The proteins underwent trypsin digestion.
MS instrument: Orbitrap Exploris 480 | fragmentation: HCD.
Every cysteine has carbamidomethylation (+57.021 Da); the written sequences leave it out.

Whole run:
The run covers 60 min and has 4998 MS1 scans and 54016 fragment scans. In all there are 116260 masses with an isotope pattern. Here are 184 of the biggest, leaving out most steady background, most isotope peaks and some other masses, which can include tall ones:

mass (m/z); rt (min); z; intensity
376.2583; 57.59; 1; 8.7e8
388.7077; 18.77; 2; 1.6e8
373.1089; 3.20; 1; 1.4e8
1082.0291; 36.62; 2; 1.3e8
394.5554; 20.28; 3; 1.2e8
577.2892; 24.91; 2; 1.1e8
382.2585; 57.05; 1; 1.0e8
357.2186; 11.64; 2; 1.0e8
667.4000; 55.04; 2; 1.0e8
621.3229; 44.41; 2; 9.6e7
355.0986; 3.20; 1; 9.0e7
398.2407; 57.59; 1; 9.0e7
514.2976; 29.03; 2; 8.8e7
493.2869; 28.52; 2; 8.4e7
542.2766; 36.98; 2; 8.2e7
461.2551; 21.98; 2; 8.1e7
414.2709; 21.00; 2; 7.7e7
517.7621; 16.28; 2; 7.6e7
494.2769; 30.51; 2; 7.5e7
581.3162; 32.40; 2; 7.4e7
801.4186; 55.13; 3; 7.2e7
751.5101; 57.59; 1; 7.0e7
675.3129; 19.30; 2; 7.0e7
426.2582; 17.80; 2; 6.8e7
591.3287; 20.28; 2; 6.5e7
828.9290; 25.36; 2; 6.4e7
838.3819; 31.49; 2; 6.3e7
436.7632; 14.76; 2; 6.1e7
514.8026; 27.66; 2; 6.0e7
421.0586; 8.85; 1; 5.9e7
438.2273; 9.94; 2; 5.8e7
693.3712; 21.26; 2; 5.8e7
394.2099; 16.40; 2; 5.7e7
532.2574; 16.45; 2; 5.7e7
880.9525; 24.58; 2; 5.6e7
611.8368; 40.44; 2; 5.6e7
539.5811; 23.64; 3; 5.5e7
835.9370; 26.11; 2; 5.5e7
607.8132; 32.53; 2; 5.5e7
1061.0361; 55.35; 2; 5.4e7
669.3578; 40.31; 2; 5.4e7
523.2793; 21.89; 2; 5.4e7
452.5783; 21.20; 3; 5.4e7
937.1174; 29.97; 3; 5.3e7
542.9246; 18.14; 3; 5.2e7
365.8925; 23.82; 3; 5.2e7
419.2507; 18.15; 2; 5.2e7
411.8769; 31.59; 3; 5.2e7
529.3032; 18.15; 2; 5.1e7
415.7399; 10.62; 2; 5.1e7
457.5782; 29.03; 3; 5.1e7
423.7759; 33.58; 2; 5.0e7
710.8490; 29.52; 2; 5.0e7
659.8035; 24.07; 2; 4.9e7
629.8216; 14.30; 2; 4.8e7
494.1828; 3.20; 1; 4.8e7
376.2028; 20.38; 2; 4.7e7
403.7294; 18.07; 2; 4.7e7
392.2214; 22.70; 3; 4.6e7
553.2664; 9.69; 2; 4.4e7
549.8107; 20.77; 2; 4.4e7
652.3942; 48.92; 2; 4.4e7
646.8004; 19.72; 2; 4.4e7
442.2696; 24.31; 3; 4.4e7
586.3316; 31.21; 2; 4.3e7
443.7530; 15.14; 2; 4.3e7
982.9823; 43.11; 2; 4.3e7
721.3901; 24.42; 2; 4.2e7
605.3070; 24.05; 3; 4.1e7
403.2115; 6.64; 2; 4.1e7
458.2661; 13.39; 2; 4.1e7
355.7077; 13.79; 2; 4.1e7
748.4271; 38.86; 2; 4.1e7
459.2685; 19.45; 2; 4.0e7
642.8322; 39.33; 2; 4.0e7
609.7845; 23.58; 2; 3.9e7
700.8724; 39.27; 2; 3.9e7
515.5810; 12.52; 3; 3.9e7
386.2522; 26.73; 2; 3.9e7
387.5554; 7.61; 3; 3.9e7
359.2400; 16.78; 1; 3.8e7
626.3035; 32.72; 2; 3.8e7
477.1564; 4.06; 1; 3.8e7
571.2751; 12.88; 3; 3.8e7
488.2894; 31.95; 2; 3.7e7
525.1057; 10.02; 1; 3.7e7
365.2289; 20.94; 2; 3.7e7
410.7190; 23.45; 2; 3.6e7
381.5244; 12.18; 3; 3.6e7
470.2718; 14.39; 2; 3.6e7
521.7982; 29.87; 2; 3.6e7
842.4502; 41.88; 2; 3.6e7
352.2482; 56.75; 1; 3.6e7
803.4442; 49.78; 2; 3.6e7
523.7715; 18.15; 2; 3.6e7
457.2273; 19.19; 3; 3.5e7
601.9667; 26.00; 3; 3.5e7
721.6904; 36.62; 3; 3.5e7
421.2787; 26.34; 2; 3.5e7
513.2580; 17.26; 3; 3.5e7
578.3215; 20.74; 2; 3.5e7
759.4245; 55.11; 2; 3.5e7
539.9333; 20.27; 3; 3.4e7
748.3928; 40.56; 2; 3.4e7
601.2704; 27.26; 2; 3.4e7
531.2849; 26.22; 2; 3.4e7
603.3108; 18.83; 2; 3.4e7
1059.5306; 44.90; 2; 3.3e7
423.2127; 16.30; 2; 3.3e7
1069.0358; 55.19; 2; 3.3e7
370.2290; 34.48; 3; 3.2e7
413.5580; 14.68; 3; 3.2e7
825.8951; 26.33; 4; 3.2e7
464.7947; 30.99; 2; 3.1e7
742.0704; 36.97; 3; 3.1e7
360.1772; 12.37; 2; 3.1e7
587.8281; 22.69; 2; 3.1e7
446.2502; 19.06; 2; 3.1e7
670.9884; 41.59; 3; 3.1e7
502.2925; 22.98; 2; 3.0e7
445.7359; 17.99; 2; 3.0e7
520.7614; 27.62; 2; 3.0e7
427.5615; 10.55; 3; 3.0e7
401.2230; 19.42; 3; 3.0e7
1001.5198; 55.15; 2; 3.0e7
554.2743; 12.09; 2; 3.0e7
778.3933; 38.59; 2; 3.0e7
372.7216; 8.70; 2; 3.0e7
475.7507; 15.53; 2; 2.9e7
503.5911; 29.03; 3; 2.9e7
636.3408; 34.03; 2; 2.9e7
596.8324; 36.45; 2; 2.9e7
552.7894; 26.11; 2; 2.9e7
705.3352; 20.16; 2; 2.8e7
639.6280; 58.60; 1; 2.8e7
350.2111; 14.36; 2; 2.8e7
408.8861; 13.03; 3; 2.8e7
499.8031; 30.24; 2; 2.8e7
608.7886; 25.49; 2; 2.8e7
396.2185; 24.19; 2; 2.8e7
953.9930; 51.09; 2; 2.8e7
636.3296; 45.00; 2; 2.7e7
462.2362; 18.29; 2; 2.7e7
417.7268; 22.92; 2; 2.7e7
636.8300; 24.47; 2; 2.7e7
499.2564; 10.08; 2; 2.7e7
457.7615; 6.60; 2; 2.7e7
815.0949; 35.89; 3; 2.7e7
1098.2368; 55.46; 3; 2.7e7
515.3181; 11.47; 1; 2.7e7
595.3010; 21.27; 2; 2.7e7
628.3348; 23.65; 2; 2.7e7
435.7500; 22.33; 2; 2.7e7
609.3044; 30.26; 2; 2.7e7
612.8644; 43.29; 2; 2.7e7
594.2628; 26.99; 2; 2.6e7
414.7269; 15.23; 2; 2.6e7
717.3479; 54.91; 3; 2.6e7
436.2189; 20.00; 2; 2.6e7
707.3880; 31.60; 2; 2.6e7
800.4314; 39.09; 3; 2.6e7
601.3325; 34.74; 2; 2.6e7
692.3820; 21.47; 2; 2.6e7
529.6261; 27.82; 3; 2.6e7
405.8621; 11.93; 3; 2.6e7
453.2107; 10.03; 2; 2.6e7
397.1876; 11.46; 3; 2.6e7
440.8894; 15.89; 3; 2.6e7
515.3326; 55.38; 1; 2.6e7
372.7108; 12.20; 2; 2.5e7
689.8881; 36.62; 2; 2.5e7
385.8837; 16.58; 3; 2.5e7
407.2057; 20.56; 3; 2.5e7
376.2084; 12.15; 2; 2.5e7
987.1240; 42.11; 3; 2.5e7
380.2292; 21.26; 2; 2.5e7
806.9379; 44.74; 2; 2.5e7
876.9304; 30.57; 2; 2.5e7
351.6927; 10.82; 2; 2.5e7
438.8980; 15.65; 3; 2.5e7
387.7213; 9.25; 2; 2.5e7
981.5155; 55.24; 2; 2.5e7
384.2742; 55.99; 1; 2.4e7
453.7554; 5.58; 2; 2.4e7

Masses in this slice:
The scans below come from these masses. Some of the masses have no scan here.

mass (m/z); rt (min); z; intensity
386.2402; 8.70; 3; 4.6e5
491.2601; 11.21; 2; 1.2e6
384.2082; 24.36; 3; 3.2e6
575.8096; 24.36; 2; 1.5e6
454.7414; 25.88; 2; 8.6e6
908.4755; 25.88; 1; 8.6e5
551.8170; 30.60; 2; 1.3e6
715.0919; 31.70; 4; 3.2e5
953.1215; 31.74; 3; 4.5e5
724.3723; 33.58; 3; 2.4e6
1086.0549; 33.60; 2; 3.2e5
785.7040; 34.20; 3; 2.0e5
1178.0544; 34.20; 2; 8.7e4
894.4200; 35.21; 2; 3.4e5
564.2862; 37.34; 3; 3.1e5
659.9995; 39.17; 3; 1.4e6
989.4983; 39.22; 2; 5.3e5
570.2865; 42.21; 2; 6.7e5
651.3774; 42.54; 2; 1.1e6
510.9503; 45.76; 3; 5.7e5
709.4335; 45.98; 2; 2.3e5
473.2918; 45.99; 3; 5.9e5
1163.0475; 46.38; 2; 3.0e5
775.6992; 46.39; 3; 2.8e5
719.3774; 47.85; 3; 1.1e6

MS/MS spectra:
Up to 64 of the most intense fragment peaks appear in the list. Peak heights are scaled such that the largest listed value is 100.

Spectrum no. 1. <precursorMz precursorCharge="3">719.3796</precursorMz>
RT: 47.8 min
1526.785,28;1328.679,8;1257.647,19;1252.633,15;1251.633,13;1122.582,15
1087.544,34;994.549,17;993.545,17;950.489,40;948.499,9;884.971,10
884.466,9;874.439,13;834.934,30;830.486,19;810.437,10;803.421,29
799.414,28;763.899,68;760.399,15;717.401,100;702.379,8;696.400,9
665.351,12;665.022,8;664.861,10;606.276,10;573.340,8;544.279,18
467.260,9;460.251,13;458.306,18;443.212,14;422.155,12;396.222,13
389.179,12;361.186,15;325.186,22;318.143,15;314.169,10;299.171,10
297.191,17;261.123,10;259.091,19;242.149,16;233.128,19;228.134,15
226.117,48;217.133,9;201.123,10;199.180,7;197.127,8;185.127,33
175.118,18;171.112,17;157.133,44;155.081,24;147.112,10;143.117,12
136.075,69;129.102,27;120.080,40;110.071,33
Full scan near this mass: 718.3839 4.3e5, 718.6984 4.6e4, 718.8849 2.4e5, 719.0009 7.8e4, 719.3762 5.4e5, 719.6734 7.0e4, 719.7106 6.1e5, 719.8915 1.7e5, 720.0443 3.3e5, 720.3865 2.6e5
Fragment ions: 175.118 is y1 +R, 458.306 is y4 +LLG, 573.340 is y5 +D, 702.379 is y6 +E, 803.421 is y7 +T, 950.489 is y8 +F, 1087.544 is y9 +H, 544.279 is y9^2, 1257.647 is y11 +GL, 1328.679 is y12 +A, 1526.785 is y14 +PT, 763.899 is y14^2, 799.414 is y15^2 +A, 834.934 is y16^2 +A, 884.466 is y17^2 +V, 948.499 is y19^2 +GA, 665.022 is y20^3 +P, 261.123 is b2 +YP, 318.143 is b3 +G, 389.179 is b4 +A, 233.128 is a2, 361.186 is a4, 143.117 is internal AV-CO, 155.081 is internal PG, 171.112 is internal AV, 226.117 is internal PGA, 228.134 is internal GAV, 242.149 is internal AVA, 299.171 is internal GAVA, 325.186 is internal PGAV, 396.222 is internal PGAVA, 467.260 is internal PGAVAA, 110.071 is imm H, 120.080 is imm F, 136.075 is imm Y, 665.351 is y20^3 M+1, 884.971 is y17^2 M+1
What it could be: {"YPGAVAAPTAGLHFTEDLLGR": 0.99}

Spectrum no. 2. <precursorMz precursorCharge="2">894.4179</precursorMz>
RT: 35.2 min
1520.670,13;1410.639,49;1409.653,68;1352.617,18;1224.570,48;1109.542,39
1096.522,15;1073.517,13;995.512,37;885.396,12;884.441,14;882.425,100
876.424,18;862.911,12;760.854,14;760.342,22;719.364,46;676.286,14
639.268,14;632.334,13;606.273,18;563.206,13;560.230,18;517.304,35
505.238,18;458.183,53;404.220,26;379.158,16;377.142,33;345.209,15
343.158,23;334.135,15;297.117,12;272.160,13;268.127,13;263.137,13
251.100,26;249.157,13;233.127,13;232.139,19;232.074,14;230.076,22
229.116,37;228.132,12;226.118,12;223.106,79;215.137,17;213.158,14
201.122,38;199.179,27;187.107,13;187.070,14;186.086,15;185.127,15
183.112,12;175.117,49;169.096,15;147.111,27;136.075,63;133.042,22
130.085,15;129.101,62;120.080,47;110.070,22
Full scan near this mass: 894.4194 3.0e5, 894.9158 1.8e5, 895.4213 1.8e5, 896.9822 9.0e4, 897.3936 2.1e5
Fragment ions: 175.117 is y1 +R, 232.139 is y2 +G, 404.220 is y4 +TA, 517.304 is y5 +L, 632.334 is y6 +D, 719.364 is y7 +S, 882.425 is y8 +Y, 995.512 is y9 +I, 1109.542 is y10 +N, 1224.570 is y11 +D, 1352.617 is y12 +Q, 1409.653 is y13 +G, 251.100 is b2 +SY, 379.158 is b3 +Q, 1520.670 is y14-NH3, 760.342 is y14-H2O^2, 760.854 is y14-NH3^2, 223.106 is a2, 885.396 is precursor-H2O^2, 186.086 is internal QG, 201.122 is internal DL-CO, 215.137 is internal LT, 228.132 is internal NI, 229.116 is internal DL, 230.076 is internal DN, 343.158 is internal DNI, 136.075 is imm Y
What it could be: {"SYQGQDNIYSDLTAGR": 0.99}

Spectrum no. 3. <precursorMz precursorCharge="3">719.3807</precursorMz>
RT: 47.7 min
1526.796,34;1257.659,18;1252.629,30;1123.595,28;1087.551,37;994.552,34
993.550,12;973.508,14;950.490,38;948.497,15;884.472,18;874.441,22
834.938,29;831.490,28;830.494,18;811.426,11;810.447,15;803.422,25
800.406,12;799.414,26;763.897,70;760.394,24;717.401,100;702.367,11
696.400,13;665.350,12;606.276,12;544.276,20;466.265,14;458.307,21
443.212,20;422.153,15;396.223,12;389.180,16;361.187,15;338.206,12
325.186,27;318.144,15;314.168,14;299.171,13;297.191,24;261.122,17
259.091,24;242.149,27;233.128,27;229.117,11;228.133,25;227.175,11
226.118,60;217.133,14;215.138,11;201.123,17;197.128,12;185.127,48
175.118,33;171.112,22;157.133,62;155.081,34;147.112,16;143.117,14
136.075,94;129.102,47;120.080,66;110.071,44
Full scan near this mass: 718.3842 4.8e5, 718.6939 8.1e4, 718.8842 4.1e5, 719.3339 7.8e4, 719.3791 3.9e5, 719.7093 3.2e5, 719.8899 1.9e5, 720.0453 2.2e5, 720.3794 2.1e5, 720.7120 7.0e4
Same precursor as scan 1 and at about the same time. Recurring here: that scan's y9^2, y11, y14, y14^2, y15^2, y16^2, y17^2 and y19^2.
Fragment ions: 175.118 is y1 +R, 458.307 is y4 +LLG, 702.367 is y6 +ED, 803.422 is y7 +T, 950.490 is y8 +F, 1087.551 is y9 +H, 544.276 is y9^2, 1257.659 is y11 +GL, 1526.796 is y14 +PTA, 763.897 is y14^2, 799.414 is y15^2 +A, 834.938 is y16^2 +A, 884.472 is y17^2 +V, 948.497 is y19^2 +GA, 261.122 is b2 +YP, 318.144 is b3 +G, 389.180 is b4 +A, 233.128 is a2, 361.187 is a4, 143.117 is internal AV-CO, 155.081 is internal PG, 171.112 is internal AV, 201.123 is internal DL-CO, 226.118 is internal PGA, 227.175 is internal LL, 228.133 is internal GAV, 229.117 is internal DL, 242.149 is internal AVA, 299.171 is internal GAVA, 325.186 is internal PGAV, 396.223 is internal PGAVA, 110.071 is imm H, 120.080 is imm F, 136.075 is imm Y
What it could be: {"YPGAVAAPTAGLHFTEDLLGR": 0.90}

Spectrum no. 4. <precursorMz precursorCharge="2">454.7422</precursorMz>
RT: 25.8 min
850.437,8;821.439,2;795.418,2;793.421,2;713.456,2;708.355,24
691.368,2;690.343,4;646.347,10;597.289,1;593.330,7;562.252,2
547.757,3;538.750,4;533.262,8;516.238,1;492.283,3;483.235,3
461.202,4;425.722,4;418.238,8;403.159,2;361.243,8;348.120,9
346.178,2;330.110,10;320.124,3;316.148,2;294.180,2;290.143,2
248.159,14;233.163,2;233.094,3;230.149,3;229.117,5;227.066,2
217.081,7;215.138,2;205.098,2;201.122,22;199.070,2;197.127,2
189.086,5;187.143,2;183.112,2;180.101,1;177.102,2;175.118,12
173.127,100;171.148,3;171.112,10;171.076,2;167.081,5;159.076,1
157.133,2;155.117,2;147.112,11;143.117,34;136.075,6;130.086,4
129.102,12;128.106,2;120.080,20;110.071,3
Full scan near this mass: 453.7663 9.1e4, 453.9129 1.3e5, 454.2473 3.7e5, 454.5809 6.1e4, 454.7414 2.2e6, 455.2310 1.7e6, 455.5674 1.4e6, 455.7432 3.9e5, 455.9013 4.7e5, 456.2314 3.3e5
Fragment ions: 147.112 is y1 +K, 248.159 is y2 +T, 361.243 is y3 +L, 492.283 is y4 +M, 593.330 is y5 +T, 708.355 is y6 +D, 821.439 is y7 +L, 201.122 is b2 +SL, 316.148 is b3 +D, 129.102 is y1-H2O, 130.086 is y1-NH3, 230.149 is y2-H2O, 690.343 is y6-H2O, 183.112 is b2-H2O, 173.127 is a2, 187.143 is internal LT-CO, 189.086 is internal DT-CO, 197.127 is internal LT-H2O, 199.070 is internal DT-H2O, 205.098 is internal TM-CO, 215.138 is internal LT, 217.081 is internal DT, 229.117 is internal LD, 233.094 is internal TM, 330.110 is internal DTM-H2O, 346.178 is internal TML, 348.120 is internal DTM, 461.202 is internal LDTM
What it could be: {"SLDTMLTK": 0.99}

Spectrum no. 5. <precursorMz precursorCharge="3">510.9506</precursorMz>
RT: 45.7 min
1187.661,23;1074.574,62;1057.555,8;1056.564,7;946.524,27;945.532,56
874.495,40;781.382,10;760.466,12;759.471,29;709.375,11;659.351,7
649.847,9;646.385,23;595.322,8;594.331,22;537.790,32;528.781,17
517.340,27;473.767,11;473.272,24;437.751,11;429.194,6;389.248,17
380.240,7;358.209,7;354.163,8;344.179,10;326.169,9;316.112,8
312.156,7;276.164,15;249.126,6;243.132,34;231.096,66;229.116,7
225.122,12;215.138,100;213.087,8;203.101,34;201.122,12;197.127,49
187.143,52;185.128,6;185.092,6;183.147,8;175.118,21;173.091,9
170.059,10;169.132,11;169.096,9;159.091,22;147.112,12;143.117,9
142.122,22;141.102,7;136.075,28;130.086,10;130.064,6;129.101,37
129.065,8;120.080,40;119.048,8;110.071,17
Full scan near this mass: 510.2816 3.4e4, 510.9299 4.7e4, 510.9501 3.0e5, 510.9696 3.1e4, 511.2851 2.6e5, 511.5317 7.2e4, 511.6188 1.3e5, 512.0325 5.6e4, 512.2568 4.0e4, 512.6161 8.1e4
Fragment ions: 175.118 is y1 +R, 389.248 is y3 +TI, 945.532 is y8, 473.272 is y8^2, 1074.574 is y9 +E, 537.790 is y9^2, 1187.661 is y10 +L, 594.331 is y10^2, 231.096 is b2 +ET, 344.179 is b3 +L, 1056.564 is y9-H2O, 1057.555 is y9-NH3, 528.781 is y9-H2O^2, 213.087 is b2-H2O, 326.169 is b3-H2O, 203.101 is a2
What it could be: {"ETLLELINSETIR": 0.70}

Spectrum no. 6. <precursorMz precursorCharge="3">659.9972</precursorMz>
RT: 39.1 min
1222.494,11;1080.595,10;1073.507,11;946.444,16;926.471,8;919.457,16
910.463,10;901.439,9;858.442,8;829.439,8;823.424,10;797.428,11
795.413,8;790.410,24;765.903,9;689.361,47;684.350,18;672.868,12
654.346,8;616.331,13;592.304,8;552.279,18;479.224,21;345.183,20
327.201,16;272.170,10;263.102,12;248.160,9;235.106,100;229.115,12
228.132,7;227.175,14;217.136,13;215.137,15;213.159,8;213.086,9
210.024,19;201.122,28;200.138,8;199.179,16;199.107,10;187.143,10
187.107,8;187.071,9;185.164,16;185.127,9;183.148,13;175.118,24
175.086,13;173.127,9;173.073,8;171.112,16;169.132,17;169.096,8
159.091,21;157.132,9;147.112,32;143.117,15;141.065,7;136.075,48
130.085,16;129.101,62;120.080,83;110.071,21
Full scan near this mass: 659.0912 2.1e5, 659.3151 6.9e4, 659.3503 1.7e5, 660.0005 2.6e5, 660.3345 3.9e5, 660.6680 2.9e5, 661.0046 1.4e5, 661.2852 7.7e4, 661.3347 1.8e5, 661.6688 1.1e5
Fragment ions: 147.112 is y1 +K, 248.160 is y2 +T, 479.224 is y4 +CA, 592.304 is y5 +I, 689.361 is y6 +P, 345.183 is y6^2, 790.410 is y7 +T, 919.457 is y8 +E, 858.442 is y15^2, 263.102 is b2 +DF, 946.444 is b8, 129.101 is y1-H2O, 130.085 is y1-NH3, 901.439 is y8-H2O, 235.106 is a2, 327.201 is internal PTK, 684.350 is internal PTKLED, 120.080 is imm F
What it could be: {"DFPTKLEDIETPICATK": 0.99}

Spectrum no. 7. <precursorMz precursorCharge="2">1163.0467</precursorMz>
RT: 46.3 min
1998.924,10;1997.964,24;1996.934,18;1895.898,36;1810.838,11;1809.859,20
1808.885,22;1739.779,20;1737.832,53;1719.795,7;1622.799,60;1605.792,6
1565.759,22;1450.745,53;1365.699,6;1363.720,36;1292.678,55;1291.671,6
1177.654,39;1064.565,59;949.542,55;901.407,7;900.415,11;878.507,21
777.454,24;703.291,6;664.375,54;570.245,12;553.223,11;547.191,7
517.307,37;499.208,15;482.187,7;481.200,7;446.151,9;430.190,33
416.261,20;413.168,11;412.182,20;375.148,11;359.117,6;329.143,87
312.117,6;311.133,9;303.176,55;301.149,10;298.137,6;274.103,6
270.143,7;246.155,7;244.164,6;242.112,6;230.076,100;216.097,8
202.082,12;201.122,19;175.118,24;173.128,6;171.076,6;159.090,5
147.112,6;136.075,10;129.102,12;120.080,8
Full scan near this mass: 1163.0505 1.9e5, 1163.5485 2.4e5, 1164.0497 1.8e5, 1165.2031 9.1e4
Fragment ions: 175.118 is y1 +R, 246.155 is y2 +A, 303.176 is y3 +G, 416.261 is y4 +I, 517.307 is y5 +T, 664.375 is y6 +F, 777.454 is y7 +I, 878.507 is y8 +T, 949.542 is y9 +A, 1064.565 is y10 +D, 1177.654 is y11 +I, 1292.678 is y12 +D, 1363.720 is y13 +A, 1450.745 is y14 +S, 1565.759 is y15 +D, 1622.799 is y16 +G, 1737.832 is y17 +D, 1895.898 is y19 +SA, 1996.934 is y20 +T, 230.076 is b2 +ND, 329.143 is b3 +V, 430.190 is b4 +T, 703.291 is b7 +SAD, 1719.795 is y17-H2O, 311.133 is b3-H2O, 312.117 is b3-NH3, 412.182 is b4-H2O, 413.168 is b4-NH3, 499.208 is b5-H2O, 570.245 is b6-H2O, 202.082 is a2, 301.149 is a3, 173.128 is internal VT-CO, 201.122 is internal VT, 274.103 is internal SAD, 359.117 is internal ADGD, 375.148 is internal TSAD, 120.080 is imm F
What it could be: {"NDVTSADGDSADIDATIFTIGAR": 0.99}

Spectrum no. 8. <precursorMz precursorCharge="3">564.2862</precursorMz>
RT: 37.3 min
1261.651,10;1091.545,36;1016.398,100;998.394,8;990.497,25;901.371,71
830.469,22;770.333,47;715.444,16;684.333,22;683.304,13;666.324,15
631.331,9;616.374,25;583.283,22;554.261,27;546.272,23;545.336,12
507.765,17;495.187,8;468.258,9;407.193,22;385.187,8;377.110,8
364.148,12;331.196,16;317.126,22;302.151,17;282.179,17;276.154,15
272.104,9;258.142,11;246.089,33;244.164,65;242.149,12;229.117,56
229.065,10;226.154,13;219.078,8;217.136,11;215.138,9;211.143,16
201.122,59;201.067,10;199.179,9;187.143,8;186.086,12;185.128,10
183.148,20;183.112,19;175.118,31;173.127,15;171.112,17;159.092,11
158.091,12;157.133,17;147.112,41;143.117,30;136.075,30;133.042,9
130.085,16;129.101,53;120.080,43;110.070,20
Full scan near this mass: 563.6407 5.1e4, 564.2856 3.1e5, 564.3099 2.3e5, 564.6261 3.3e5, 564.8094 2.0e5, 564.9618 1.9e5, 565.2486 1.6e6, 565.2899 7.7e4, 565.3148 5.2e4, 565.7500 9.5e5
Fragment ions: 175.118 is y1 +R, 545.336 is y4 +ELK, 616.374 is y5 +A, 715.444 is y6 +V, 830.469 is y7 +D, 990.497 is y8 +C, 1091.545 is y9 +T, 546.272 is y9^2, 1261.651 is y11 +GI, 631.331 is y11^2, 246.089 is b2 +MN, 317.126 is b3 +A, 158.091 is y1-NH3, 229.065 is b2-NH3, 583.283 is b6-NH3, 684.333 is b7-NH3, 242.149 is internal ALG, 377.110 is internal TCD, 133.042 is imm C(cam)
What it could be: {"MNALGITCDVAELKR": 0.90}
Apparently also in the isolation window: IDMSEFMEK (2+, m/z 565.25): 147.112 is y1, 229.117 is b2, 276.154 is y2, 407.193 is y3, 554.261 is y4, 683.304 is y5, 770.333 is y6, 901.371 is y7, 1016.398 is y8

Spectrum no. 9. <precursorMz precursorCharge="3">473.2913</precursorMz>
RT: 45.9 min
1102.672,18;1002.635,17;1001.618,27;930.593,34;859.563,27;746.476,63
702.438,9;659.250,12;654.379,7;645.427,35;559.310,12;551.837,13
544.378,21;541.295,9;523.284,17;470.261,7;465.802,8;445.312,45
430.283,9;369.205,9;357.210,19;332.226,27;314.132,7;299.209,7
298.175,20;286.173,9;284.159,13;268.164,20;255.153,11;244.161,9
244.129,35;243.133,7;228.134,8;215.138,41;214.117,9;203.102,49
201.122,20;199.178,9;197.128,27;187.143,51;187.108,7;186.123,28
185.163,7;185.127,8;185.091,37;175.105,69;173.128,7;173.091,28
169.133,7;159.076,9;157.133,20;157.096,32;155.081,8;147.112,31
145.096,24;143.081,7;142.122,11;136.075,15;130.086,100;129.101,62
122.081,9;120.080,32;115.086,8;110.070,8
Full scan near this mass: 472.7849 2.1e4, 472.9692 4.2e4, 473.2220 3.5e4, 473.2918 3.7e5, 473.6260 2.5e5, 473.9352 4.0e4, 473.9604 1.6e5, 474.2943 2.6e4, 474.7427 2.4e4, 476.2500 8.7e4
Fragment ions: 147.112 is y1 +K, 645.427 is y6, 746.476 is y7 +T, 859.563 is y8 +I, 430.283 is y8^2, 930.593 is y9 +A, 465.802 is y9^2, 1001.618 is y10 +A, 1102.672 is y11 +T, 551.837 is y11^2, 203.102 is b2 +TT, 559.310 is b6, 129.101 is y1-H2O, 130.086 is y1-NH3, 201.122 is y4-NH3^2, 185.091 is b2-H2O, 298.175 is b3-H2O, 470.261 is b5-H2O, 541.295 is b6-H2O, 654.379 is b7-H2O, 175.105 is a2, 115.086 is internal AA-CO, 143.081 is internal AA, 145.096 is internal TA-CO, 155.081 is internal TA-H2O, 157.133 is internal AI-CO, 159.076 is internal AS, 173.091 is internal TA, 185.127 is internal AI, 187.143 is internal TL-CO, 197.128 is internal TL-H2O, 215.138 is internal TL, 244.129 is internal TAA, 268.164 is internal LTA-H2O, 286.173 is internal LTA, 357.210 is internal LTAA
What it could be: {"TTLTAAITKVLASK": 0.99}

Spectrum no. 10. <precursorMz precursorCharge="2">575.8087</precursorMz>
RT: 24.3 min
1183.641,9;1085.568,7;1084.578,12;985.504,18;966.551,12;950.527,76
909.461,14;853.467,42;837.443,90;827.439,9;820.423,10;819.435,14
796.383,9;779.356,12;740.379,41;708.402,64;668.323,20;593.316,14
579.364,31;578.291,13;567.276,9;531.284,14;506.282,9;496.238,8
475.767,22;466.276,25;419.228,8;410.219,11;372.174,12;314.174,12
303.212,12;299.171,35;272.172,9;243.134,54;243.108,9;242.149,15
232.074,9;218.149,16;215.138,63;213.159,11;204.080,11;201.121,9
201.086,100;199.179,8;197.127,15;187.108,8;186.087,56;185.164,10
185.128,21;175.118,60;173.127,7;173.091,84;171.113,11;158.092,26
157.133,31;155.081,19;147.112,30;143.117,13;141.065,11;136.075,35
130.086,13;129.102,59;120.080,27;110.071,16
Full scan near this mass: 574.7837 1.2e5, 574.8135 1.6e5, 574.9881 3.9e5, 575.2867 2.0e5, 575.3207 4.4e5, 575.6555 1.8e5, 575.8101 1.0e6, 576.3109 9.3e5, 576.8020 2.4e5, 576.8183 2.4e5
Fragment ions: 175.118 is y1 +R, 303.212 is y2 +K, 466.276 is y3 +Y, 579.364 is y4 +L, 708.402 is y5 +E, 837.443 is y6 +E, 419.228 is y6^2, 950.527 is y7 +L, 475.767 is y7^2, 201.086 is b2 +AE, 314.174 is b3 +L, 158.092 is y1-NH3, 819.435 is y6-H2O, 820.423 is y6-NH3, 410.219 is y6-H2O^2, 531.284 is y8-H2O^2, 173.091 is a2, 215.138 is internal EL-CO, 243.134 is internal EL, 372.174 is internal ELE, 136.075 is imm Y
What it could be: {"AELEELYKR": 0.99}

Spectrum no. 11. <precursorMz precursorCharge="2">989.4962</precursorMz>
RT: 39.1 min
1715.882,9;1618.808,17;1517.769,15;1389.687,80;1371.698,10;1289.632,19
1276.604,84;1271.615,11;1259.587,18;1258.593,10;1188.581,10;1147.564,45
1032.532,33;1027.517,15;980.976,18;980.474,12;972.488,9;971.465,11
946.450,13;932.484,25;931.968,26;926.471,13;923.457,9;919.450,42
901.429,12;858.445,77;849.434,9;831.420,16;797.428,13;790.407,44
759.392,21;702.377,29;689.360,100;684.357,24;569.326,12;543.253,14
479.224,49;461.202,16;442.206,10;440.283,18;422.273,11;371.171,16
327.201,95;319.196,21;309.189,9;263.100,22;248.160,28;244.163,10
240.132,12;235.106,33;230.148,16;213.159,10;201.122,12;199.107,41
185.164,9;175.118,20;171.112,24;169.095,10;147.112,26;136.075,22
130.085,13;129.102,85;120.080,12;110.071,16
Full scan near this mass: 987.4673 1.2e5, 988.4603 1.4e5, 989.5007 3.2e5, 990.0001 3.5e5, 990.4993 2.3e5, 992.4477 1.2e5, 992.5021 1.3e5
Same neutral mass as scan 6, in a different charge state and at about the same time. Shared peaks include that scan's b8, y1, y2, y4, y6, y7, y8 and y15^2.
Fragment ions: 147.112 is y1 +K, 248.160 is y2 +T, 319.196 is y3 +A, 479.224 is y4 +C, 689.360 is y6 +PI, 790.407 is y7 +T, 919.450 is y8 +E, 1032.532 is y9 +I, 1147.564 is y10 +D, 1276.604 is y11 +E, 1389.687 is y12 +L, 1517.769 is y13 +K, 759.392 is y13^2, 1618.808 is y14 +T, 1715.882 is y15 +P, 858.445 is y15^2, 931.968 is y16^2 +F, 263.100 is b2 +DF, 461.202 is b4 +PT, 702.377 is b6 +KL, 831.420 is b7 +E, 946.450 is b8 +D, 1188.581 is b10 +IE, 1289.632 is b11 +T, 129.102 is y1-H2O, 130.085 is y1-NH3, 230.148 is y2-H2O, 901.429 is y8-H2O, 1258.593 is y11-H2O, 1259.587 is y11-NH3, 849.434 is y15-H2O^2, 923.457 is y16-NH3^2, 1271.615 is b11-H2O, 235.106 is a2, 980.474 is precursor-H2O^2, 980.976 is precursor-NH3^2, 171.112 is internal PT-CO, 199.107 is internal PT, 309.189 is internal PTK-H2O, 327.201 is internal PTK, 371.171 is internal PIC, 440.283 is internal PTKL, 442.206 is internal PICA, 543.253 is internal PICAT, 569.326 is internal PTKLE, 684.357 is internal PTKLED, 120.080 is imm F
What it could be: {"DFPTKLEDIETPICATK": 0.99}

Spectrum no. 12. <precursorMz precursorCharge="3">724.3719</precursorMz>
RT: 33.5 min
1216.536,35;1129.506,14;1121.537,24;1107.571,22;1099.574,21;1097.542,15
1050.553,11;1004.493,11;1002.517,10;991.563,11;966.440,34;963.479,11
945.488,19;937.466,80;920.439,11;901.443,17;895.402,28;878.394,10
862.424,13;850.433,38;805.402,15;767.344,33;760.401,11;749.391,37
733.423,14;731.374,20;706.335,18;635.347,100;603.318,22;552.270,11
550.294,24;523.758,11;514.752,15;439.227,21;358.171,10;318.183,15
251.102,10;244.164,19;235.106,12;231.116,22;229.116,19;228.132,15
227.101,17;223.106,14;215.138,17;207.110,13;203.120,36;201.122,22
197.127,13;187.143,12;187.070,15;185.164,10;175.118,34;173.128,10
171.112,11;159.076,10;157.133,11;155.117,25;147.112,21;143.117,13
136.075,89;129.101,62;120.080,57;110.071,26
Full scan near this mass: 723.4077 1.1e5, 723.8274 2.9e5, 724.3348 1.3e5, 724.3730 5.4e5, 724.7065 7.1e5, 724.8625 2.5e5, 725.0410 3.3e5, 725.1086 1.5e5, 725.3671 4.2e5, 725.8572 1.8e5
Fragment ions: 175.118 is y1 +R, 439.227 is y3 +YT, 635.347 is y5 +PV, 749.391 is y6 +N, 850.433 is y7 +T, 937.466 is y8 +S, 1050.553 is y9 +L, 1107.571 is y10 +G, 235.106 is b2 +FS, 706.335 is b6, 805.402 is b7 +V, 862.424 is b8 +G, 963.479 is b9 +T, 1121.537 is b11 +TG, 731.374 is y6-H2O, 920.439 is y8-NH3, 523.758 is b10-H2O^2, 552.270 is b11-H2O^2, 207.110 is a2, 143.117 is internal GL-CO, 159.076 is internal GT, 171.112 is internal GL, 173.128 is internal LS-CO, 197.127 is internal PV, 201.122 is internal LS, 229.116 is internal ID, 120.080 is imm F, 136.075 is imm Y
What it could be: {"FSDKIDVGTTGLSTNPVYTR": 0.99}

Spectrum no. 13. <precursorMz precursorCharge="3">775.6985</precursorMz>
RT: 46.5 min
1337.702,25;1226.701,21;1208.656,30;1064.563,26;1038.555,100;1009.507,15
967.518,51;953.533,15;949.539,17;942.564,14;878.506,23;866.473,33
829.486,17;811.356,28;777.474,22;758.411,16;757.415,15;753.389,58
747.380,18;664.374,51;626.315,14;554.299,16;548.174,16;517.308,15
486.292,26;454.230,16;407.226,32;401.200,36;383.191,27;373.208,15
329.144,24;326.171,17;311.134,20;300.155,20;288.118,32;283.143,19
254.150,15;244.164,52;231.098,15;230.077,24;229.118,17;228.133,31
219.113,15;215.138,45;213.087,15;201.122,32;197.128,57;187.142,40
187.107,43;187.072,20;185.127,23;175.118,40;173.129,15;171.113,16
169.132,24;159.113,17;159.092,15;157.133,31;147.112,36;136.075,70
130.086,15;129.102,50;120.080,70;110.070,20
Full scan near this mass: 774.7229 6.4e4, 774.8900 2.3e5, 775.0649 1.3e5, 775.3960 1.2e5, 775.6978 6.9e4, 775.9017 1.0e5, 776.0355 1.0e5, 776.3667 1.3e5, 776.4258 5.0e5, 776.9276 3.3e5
The same neutral mass as scan 7, in a different charge state and at about the same time. Shared peaks include that scan's b2, b3, y1, y5, y6, y8, y9 and y10.
Fragment ions: 175.118 is y1 +R, 517.308 is y5, 664.374 is y6 +F, 878.506 is y8 +TI, 949.539 is y9 +A, 1064.563 is y10 +D, 230.077 is b2 +ND, 329.144 is b3 +V, 311.134 is b3-H2O, 120.080 is imm F
What it could be: {"NDVTSADGDSADIDATIFTIGAR": 0.90}

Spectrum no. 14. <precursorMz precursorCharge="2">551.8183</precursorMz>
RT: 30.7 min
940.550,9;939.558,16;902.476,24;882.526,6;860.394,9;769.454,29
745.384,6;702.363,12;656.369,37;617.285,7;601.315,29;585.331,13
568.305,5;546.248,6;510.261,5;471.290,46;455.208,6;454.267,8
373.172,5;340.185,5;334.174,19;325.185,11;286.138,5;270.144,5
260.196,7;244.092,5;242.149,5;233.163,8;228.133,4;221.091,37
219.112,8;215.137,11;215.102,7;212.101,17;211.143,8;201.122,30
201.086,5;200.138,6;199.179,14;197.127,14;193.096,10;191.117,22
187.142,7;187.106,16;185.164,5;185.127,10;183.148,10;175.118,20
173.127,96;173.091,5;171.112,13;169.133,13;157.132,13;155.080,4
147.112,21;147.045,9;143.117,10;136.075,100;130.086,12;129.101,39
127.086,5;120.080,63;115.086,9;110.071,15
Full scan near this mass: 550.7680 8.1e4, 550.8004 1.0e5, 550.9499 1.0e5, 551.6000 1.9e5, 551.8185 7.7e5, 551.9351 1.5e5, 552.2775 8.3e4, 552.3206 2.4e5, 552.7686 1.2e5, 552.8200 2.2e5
Fragment ions: 147.112 is y1 +K, 260.196 is y2 +L, 471.290 is y4 +PN, 585.331 is y5 +N, 656.369 is y6 +A, 769.454 is y7 +L, 882.526 is y8 +L, 939.558 is y9 +G, 221.091 is b2 +YG, 334.174 is b3 +L, 129.101 is y1-H2O, 130.086 is y1-NH3, 454.267 is y4-NH3, 568.305 is y5-NH3, 193.096 is a2, 325.185 is internal PNL, 136.075 is imm Y
What it could be: {"YGLLANPNLK": 0.99}

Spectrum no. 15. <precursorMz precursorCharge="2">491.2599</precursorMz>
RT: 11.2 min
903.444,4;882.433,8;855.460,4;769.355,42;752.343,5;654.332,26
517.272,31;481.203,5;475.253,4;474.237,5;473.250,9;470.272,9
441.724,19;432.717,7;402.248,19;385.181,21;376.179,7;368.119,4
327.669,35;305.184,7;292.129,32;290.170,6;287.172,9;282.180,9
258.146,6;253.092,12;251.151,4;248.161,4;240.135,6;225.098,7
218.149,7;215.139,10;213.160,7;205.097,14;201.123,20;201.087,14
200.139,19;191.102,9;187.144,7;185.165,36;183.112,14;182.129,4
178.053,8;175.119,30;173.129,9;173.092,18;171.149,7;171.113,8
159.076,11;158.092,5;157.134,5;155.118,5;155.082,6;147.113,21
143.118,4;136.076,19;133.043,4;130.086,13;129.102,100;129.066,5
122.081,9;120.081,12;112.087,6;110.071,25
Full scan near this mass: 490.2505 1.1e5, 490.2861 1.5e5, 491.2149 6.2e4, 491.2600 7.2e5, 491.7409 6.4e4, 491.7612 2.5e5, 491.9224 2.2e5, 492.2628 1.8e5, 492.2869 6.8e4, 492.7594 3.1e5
Fragment ions: 175.119 is y1 +R, 402.248 is y3 +IN, 517.272 is y4 +D, 654.332 is y5 +H, 327.669 is y5^2, 769.355 is y6 +D, 385.181 is y6^2, 882.433 is y7 +L, 441.724 is y7^2, 213.160 is b2 +VL, 158.092 is y1-NH3, 376.179 is y6-H2O^2, 432.717 is y7-H2O^2, 185.165 is a2, 368.119 is internal DHD, 481.203 is internal LDHD, 110.071 is imm H, 112.087 is imm R-NH3
What it could be: {"VLDHDINR": 0.99}

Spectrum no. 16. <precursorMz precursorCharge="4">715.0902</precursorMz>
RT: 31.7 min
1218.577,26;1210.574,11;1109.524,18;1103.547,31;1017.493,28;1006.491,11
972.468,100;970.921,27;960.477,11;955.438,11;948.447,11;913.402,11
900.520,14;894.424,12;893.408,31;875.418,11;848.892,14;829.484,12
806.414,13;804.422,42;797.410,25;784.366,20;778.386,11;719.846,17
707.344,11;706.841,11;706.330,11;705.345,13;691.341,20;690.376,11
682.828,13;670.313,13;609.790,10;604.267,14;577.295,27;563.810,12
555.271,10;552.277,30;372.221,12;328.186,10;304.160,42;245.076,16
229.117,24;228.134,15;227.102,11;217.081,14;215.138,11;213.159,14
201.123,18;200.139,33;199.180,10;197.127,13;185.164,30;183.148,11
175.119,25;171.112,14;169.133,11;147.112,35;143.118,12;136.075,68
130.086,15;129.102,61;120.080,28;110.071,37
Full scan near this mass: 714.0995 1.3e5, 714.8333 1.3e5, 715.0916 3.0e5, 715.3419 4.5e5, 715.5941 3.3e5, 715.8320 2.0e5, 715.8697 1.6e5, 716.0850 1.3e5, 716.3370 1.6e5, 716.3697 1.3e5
Fragment ions: 175.119 is y1 +R, 304.160 is y2 +E, 604.267 is y5 +QGD, 875.418 is y8 +TAV, 972.468 is y9 +P, 1109.524 is y10 +H, 555.271 is y10^2, 1210.574 is y11 +T, 670.313 is y12^2 +E, 719.846 is y13^2 +V, 784.366 is y14^2 +E, 848.892 is y15^2 +E, 913.402 is y16^2 +E, 970.921 is y17^2 +D, 228.134 is b2 +NI, 691.341 is b6, 804.422 is b7 +L, 955.438 is y9-NH3, 200.139 is a2, 143.118 is internal GL-CO, 171.112 is internal GL, 201.123 is internal ID-CO, 217.081 is internal DE-CO, 229.117 is internal ID, 245.076 is internal DE, 110.071 is imm H, 136.075 is imm Y
What it could be: {"NIKDYGLIDEEEVETHPTAVQGDER": 0.99}

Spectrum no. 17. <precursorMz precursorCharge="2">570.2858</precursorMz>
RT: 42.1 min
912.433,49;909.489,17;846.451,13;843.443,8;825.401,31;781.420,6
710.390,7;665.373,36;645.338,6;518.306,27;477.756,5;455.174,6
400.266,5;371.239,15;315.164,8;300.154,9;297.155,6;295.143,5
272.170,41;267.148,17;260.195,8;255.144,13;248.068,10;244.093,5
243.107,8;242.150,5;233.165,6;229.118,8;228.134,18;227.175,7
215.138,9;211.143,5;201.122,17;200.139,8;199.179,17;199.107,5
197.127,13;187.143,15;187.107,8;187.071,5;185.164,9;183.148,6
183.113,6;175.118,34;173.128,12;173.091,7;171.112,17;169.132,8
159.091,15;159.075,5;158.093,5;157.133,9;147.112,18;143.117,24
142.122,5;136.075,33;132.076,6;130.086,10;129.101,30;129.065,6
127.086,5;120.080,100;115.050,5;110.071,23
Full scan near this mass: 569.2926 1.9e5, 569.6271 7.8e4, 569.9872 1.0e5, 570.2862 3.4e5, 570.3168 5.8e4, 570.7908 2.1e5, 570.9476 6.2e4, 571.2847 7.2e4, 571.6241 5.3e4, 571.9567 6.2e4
Fragment ions: 175.118 is y1 +R, 272.170 is y2 +P, 371.239 is y3 +V, 518.306 is y4 +F, 665.373 is y5 +F, 825.401 is y6 +C, 912.433 is y7 +S, 115.050 is b2 +GG, 228.134 is b3 +L, 315.164 is b4 +S, 158.093 is y1-NH3, 255.144 is y2-NH3, 297.155 is b4-H2O, 200.139 is a3, 143.117 is internal GL-CO, 169.132 is internal VP-CO, 171.112 is internal GL, 173.128 is internal LS-CO, 183.113 is internal LS-H2O, 197.127 is internal VP, 201.122 is internal LS, 248.068 is internal SC, 267.148 is internal FF-CO, 295.143 is internal FF, 455.174 is internal CFF, 120.080 is imm F
What it could be: {"GGLSCFFVPR": 0.99}

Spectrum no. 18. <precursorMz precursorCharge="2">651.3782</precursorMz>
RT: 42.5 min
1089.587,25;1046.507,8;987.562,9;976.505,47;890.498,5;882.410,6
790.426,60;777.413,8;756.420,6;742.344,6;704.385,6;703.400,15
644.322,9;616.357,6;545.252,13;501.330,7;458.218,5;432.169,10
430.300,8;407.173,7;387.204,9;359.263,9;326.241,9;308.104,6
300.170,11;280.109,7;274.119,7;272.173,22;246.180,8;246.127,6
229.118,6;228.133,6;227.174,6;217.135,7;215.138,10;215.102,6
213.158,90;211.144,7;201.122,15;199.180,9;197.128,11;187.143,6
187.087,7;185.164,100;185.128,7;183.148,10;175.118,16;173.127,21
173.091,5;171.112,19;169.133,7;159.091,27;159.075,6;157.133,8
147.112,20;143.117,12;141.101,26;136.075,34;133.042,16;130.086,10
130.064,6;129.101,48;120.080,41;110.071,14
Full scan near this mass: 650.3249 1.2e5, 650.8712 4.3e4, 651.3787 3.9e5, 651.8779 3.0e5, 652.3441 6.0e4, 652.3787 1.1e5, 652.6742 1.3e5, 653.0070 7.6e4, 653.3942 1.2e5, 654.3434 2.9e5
Fragment ions: 147.112 is y1 +K, 246.180 is y2 +V, 359.263 is y3 +L, 430.300 is y4 +A, 616.357 is y6 +DA, 703.400 is y7 +S, 790.426 is y8 +S, 976.505 is y9 +W, 1089.587 is y10 +L, 213.158 is b2 +LV, 326.241 is b3 +L, 129.101 is y1-H2O, 130.086 is y1-NH3, 300.170 is y6-NH3^2, 387.204 is y8-NH3^2, 185.164 is a2, 157.133 is internal AL-CO, 185.128 is internal AL, 274.119 is internal WS, 159.091 is imm W
What it could be: {"LVLWSSDAALVK": 0.99}

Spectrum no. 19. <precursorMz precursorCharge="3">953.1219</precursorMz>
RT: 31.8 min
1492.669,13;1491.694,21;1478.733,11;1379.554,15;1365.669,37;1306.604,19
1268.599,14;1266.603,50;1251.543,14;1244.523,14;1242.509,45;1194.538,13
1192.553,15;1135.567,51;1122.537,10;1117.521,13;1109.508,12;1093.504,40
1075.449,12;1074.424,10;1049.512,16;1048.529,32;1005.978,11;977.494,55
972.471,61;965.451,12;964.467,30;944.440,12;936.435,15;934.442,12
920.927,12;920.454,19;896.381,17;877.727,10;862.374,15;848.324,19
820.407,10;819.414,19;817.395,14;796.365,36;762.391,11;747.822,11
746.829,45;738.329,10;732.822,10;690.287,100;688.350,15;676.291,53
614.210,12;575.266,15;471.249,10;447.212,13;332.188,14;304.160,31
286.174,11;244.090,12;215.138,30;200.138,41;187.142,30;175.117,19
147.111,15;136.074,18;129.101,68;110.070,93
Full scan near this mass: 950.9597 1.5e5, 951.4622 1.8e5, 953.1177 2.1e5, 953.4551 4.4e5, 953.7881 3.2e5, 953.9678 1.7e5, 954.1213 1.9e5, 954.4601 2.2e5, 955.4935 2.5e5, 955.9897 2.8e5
Same neutral mass as scan 16, in a different charge state and at about the same time. Recurring here: that scan's y1, y2, y9 and y10.
Fragment ions: 175.117 is y1 +R, 304.160 is y2 +E, 972.471 is y9, 1109.508 is y10 +H, 1251.543 is y22^2, 471.249 is b4, 1192.553 is y11-H2O, 1306.604 is y23-H2O^2, 934.442 is b16-H2O^2, 1268.599 is b23-H2O^2, 200.138 is a2, 110.070 is imm H, 136.074 is imm Y
What it could be: {"NIKDYGLIDEEEVETHPTAVQGDER": 0.60}
Apparently also in the isolation window: TLAEGQNVEFEIQDGQK (2+, m/z 953.46): 147.111 is y1, 215.138 is b2, 286.174 is b3, 332.188 is y3, 447.212 is y4, 688.350 is y6, 817.395 is y7, 964.467 is y8, 1093.504 is y9, 1491.694 is y13

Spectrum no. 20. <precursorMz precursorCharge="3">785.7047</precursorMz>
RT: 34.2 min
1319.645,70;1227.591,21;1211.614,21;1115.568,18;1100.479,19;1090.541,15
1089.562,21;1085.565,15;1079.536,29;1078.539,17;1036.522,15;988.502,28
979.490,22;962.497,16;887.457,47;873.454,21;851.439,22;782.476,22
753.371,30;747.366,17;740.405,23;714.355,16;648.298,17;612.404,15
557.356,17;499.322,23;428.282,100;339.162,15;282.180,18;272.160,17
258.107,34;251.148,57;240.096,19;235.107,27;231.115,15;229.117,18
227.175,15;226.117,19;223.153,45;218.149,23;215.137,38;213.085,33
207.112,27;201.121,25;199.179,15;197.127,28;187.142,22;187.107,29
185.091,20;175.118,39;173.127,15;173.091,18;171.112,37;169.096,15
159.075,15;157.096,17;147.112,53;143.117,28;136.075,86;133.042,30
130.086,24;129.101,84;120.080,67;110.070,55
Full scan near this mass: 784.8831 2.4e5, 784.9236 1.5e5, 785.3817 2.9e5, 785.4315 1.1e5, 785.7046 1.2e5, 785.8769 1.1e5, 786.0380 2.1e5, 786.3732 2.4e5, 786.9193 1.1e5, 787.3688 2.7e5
Fragment ions: 147.112 is y1 +K, 218.149 is y2 +A, 428.282 is y4 +PL, 499.322 is y5 +A, 612.404 is y6 +L, 887.457 is y8 +N(deam)C, 988.502 is y9 +T, 1089.562 is y10 +T, 235.107 is b2 +YA, 648.298 is b6, 747.366 is b7 +V, 129.101 is y1-H2O, 130.086 is y1-NH3, 201.121 is y2-NH3, 207.112 is a2, 282.180 is internal LAP, 133.042 is imm C(cam), 136.075 is imm Y
What it could be: {"YAGQDIVSNASCTTN(deam)CLAPLAK": 0.99}

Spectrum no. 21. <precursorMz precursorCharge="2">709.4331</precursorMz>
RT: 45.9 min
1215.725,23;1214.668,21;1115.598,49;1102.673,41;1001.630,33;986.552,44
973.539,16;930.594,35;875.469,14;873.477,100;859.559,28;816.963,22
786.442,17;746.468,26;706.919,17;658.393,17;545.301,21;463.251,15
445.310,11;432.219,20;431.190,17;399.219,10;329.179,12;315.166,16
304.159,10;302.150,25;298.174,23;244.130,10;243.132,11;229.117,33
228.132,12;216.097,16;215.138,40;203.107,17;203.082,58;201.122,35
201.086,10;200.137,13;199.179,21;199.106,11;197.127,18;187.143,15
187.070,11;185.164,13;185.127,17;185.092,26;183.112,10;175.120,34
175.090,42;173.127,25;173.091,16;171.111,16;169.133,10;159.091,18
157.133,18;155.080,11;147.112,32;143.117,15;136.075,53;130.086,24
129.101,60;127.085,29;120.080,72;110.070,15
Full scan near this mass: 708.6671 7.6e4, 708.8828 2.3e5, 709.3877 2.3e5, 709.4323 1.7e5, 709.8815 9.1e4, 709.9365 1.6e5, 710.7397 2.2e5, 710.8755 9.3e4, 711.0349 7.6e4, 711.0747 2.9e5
Same neutral mass as scan 9, in a different charge state and at about the same time. Recurring here: that scan's b2, y1, y7, y8, y9, y10 and y11.
Fragment ions: 147.112 is y1 +K, 746.468 is y7, 859.559 is y8 +I, 930.594 is y9 +A, 1001.630 is y10 +A, 1102.673 is y11 +T, 203.107 is b2 +TT, 129.101 is y1-H2O, 130.086 is y1-NH3, 185.092 is b2-H2O, 298.174 is b3-H2O, 399.219 is b4-H2O
What it could be: {"TTLTAAITKVLASK": 0.99}
Apparently also in the isolation window: AMVEISQLLQER (2+, m/z 708.88): 203.082 is b2, 302.150 is b3, 304.159 is y2, 431.190 is b4, 432.219 is y3, 545.301 is y4, 786.442 is y6, 873.477 is y7, 986.552 is y8, 1115.598 is y9, 1214.668 is y10

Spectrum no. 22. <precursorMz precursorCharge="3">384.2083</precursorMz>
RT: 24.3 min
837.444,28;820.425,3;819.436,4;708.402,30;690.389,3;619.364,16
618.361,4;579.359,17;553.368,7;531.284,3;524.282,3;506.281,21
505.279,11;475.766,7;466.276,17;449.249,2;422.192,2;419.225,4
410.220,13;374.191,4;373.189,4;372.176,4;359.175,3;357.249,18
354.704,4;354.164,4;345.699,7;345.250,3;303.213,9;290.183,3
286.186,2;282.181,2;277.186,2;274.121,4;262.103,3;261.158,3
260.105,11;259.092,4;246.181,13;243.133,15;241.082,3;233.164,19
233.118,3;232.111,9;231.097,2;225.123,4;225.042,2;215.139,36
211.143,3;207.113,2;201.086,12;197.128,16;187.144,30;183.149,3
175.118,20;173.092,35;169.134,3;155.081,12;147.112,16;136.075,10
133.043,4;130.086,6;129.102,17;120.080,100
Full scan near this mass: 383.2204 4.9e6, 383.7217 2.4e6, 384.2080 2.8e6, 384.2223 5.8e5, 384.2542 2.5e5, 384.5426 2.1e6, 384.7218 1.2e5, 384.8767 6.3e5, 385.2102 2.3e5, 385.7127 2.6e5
Same neutral mass as scan 10, at another charge and at about the same time. Recurring here: that scan's y1, y2, y3, y4, y5, y6, y6^2 and y7^2.
Fragment ions: 175.118 is y1 +R, 303.213 is y2 +K, 466.276 is y3 +Y, 579.359 is y4 +L, 290.183 is y4^2, 708.402 is y5 +E, 354.704 is y5^2, 837.444 is y6 +E, 419.225 is y6^2, 475.766 is y7^2 +L, 201.086 is b2 +AE, 286.186 is y2-NH3, 449.249 is y3-NH3, 690.389 is y5-H2O, 345.699 is y5-H2O^2, 819.436 is y6-H2O, 820.425 is y6-NH3, 410.220 is y6-H2O^2, 531.284 is y8-H2O^2, 173.092 is a2, 354.164 is internal ELE-H2O, 372.176 is internal ELE, 136.075 is imm Y
What it could be: {"AELEELYKR": 0.99}

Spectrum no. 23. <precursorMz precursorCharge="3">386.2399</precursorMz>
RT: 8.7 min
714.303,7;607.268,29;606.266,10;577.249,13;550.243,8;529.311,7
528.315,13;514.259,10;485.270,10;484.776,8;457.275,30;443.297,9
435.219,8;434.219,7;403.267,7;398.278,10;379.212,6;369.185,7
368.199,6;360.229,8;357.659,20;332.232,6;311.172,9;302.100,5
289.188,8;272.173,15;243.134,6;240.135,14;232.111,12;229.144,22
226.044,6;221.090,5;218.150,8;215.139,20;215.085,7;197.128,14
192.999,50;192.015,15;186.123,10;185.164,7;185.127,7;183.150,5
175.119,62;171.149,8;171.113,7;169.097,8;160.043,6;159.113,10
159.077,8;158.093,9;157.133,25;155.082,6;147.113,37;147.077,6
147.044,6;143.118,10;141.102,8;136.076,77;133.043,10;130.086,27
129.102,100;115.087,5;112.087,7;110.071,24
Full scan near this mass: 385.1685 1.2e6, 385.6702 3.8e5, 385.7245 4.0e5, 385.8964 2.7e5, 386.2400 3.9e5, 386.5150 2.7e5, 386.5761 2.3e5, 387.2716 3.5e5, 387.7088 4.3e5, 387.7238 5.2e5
Fragment ions: -
What it could be: none found

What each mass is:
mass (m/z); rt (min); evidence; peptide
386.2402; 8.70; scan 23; unlabelled
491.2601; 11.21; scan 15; VLDHDINR
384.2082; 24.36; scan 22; AELEELYKR
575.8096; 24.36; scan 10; AELEELYKR
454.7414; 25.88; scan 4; SLDTMLTK
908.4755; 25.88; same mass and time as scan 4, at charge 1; SLDTMLTK
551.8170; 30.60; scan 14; YGLLANPNLK
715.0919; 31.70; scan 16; NIKDYGLIDEEEVETHPTAVQGDER
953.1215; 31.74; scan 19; NIKDYGLIDEEEVETHPTAVQGDER (uncertain)
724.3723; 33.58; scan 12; FSDKIDVGTTGLSTNPVYTR
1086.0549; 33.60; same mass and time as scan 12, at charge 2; FSDKIDVGTTGLSTNPVYTR
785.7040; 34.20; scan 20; YAGQDIVSNASCTTN(deam)CLAPLAK
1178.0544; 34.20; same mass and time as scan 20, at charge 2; YAGQDIVSNASCTTN(deam)CLAPLAK
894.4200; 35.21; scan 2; SYQGQDNIYSDLTAGR
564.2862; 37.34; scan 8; MNALGITCDVAELKR
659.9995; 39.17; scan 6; DFPTKLEDIETPICATK
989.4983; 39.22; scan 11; DFPTKLEDIETPICATK
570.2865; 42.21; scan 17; GGLSCFFVPR
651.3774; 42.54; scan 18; LVLWSSDAALVK
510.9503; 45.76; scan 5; ETLLELINSETIR (uncertain)
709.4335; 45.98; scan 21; TTLTAAITKVLASK
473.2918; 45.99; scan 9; TTLTAAITKVLASK
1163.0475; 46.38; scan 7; NDVTSADGDSADIDATIFTIGAR
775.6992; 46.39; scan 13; NDVTSADGDSADIDATIFTIGAR
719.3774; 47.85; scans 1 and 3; YPGAVAAPTAGLHFTEDLLGR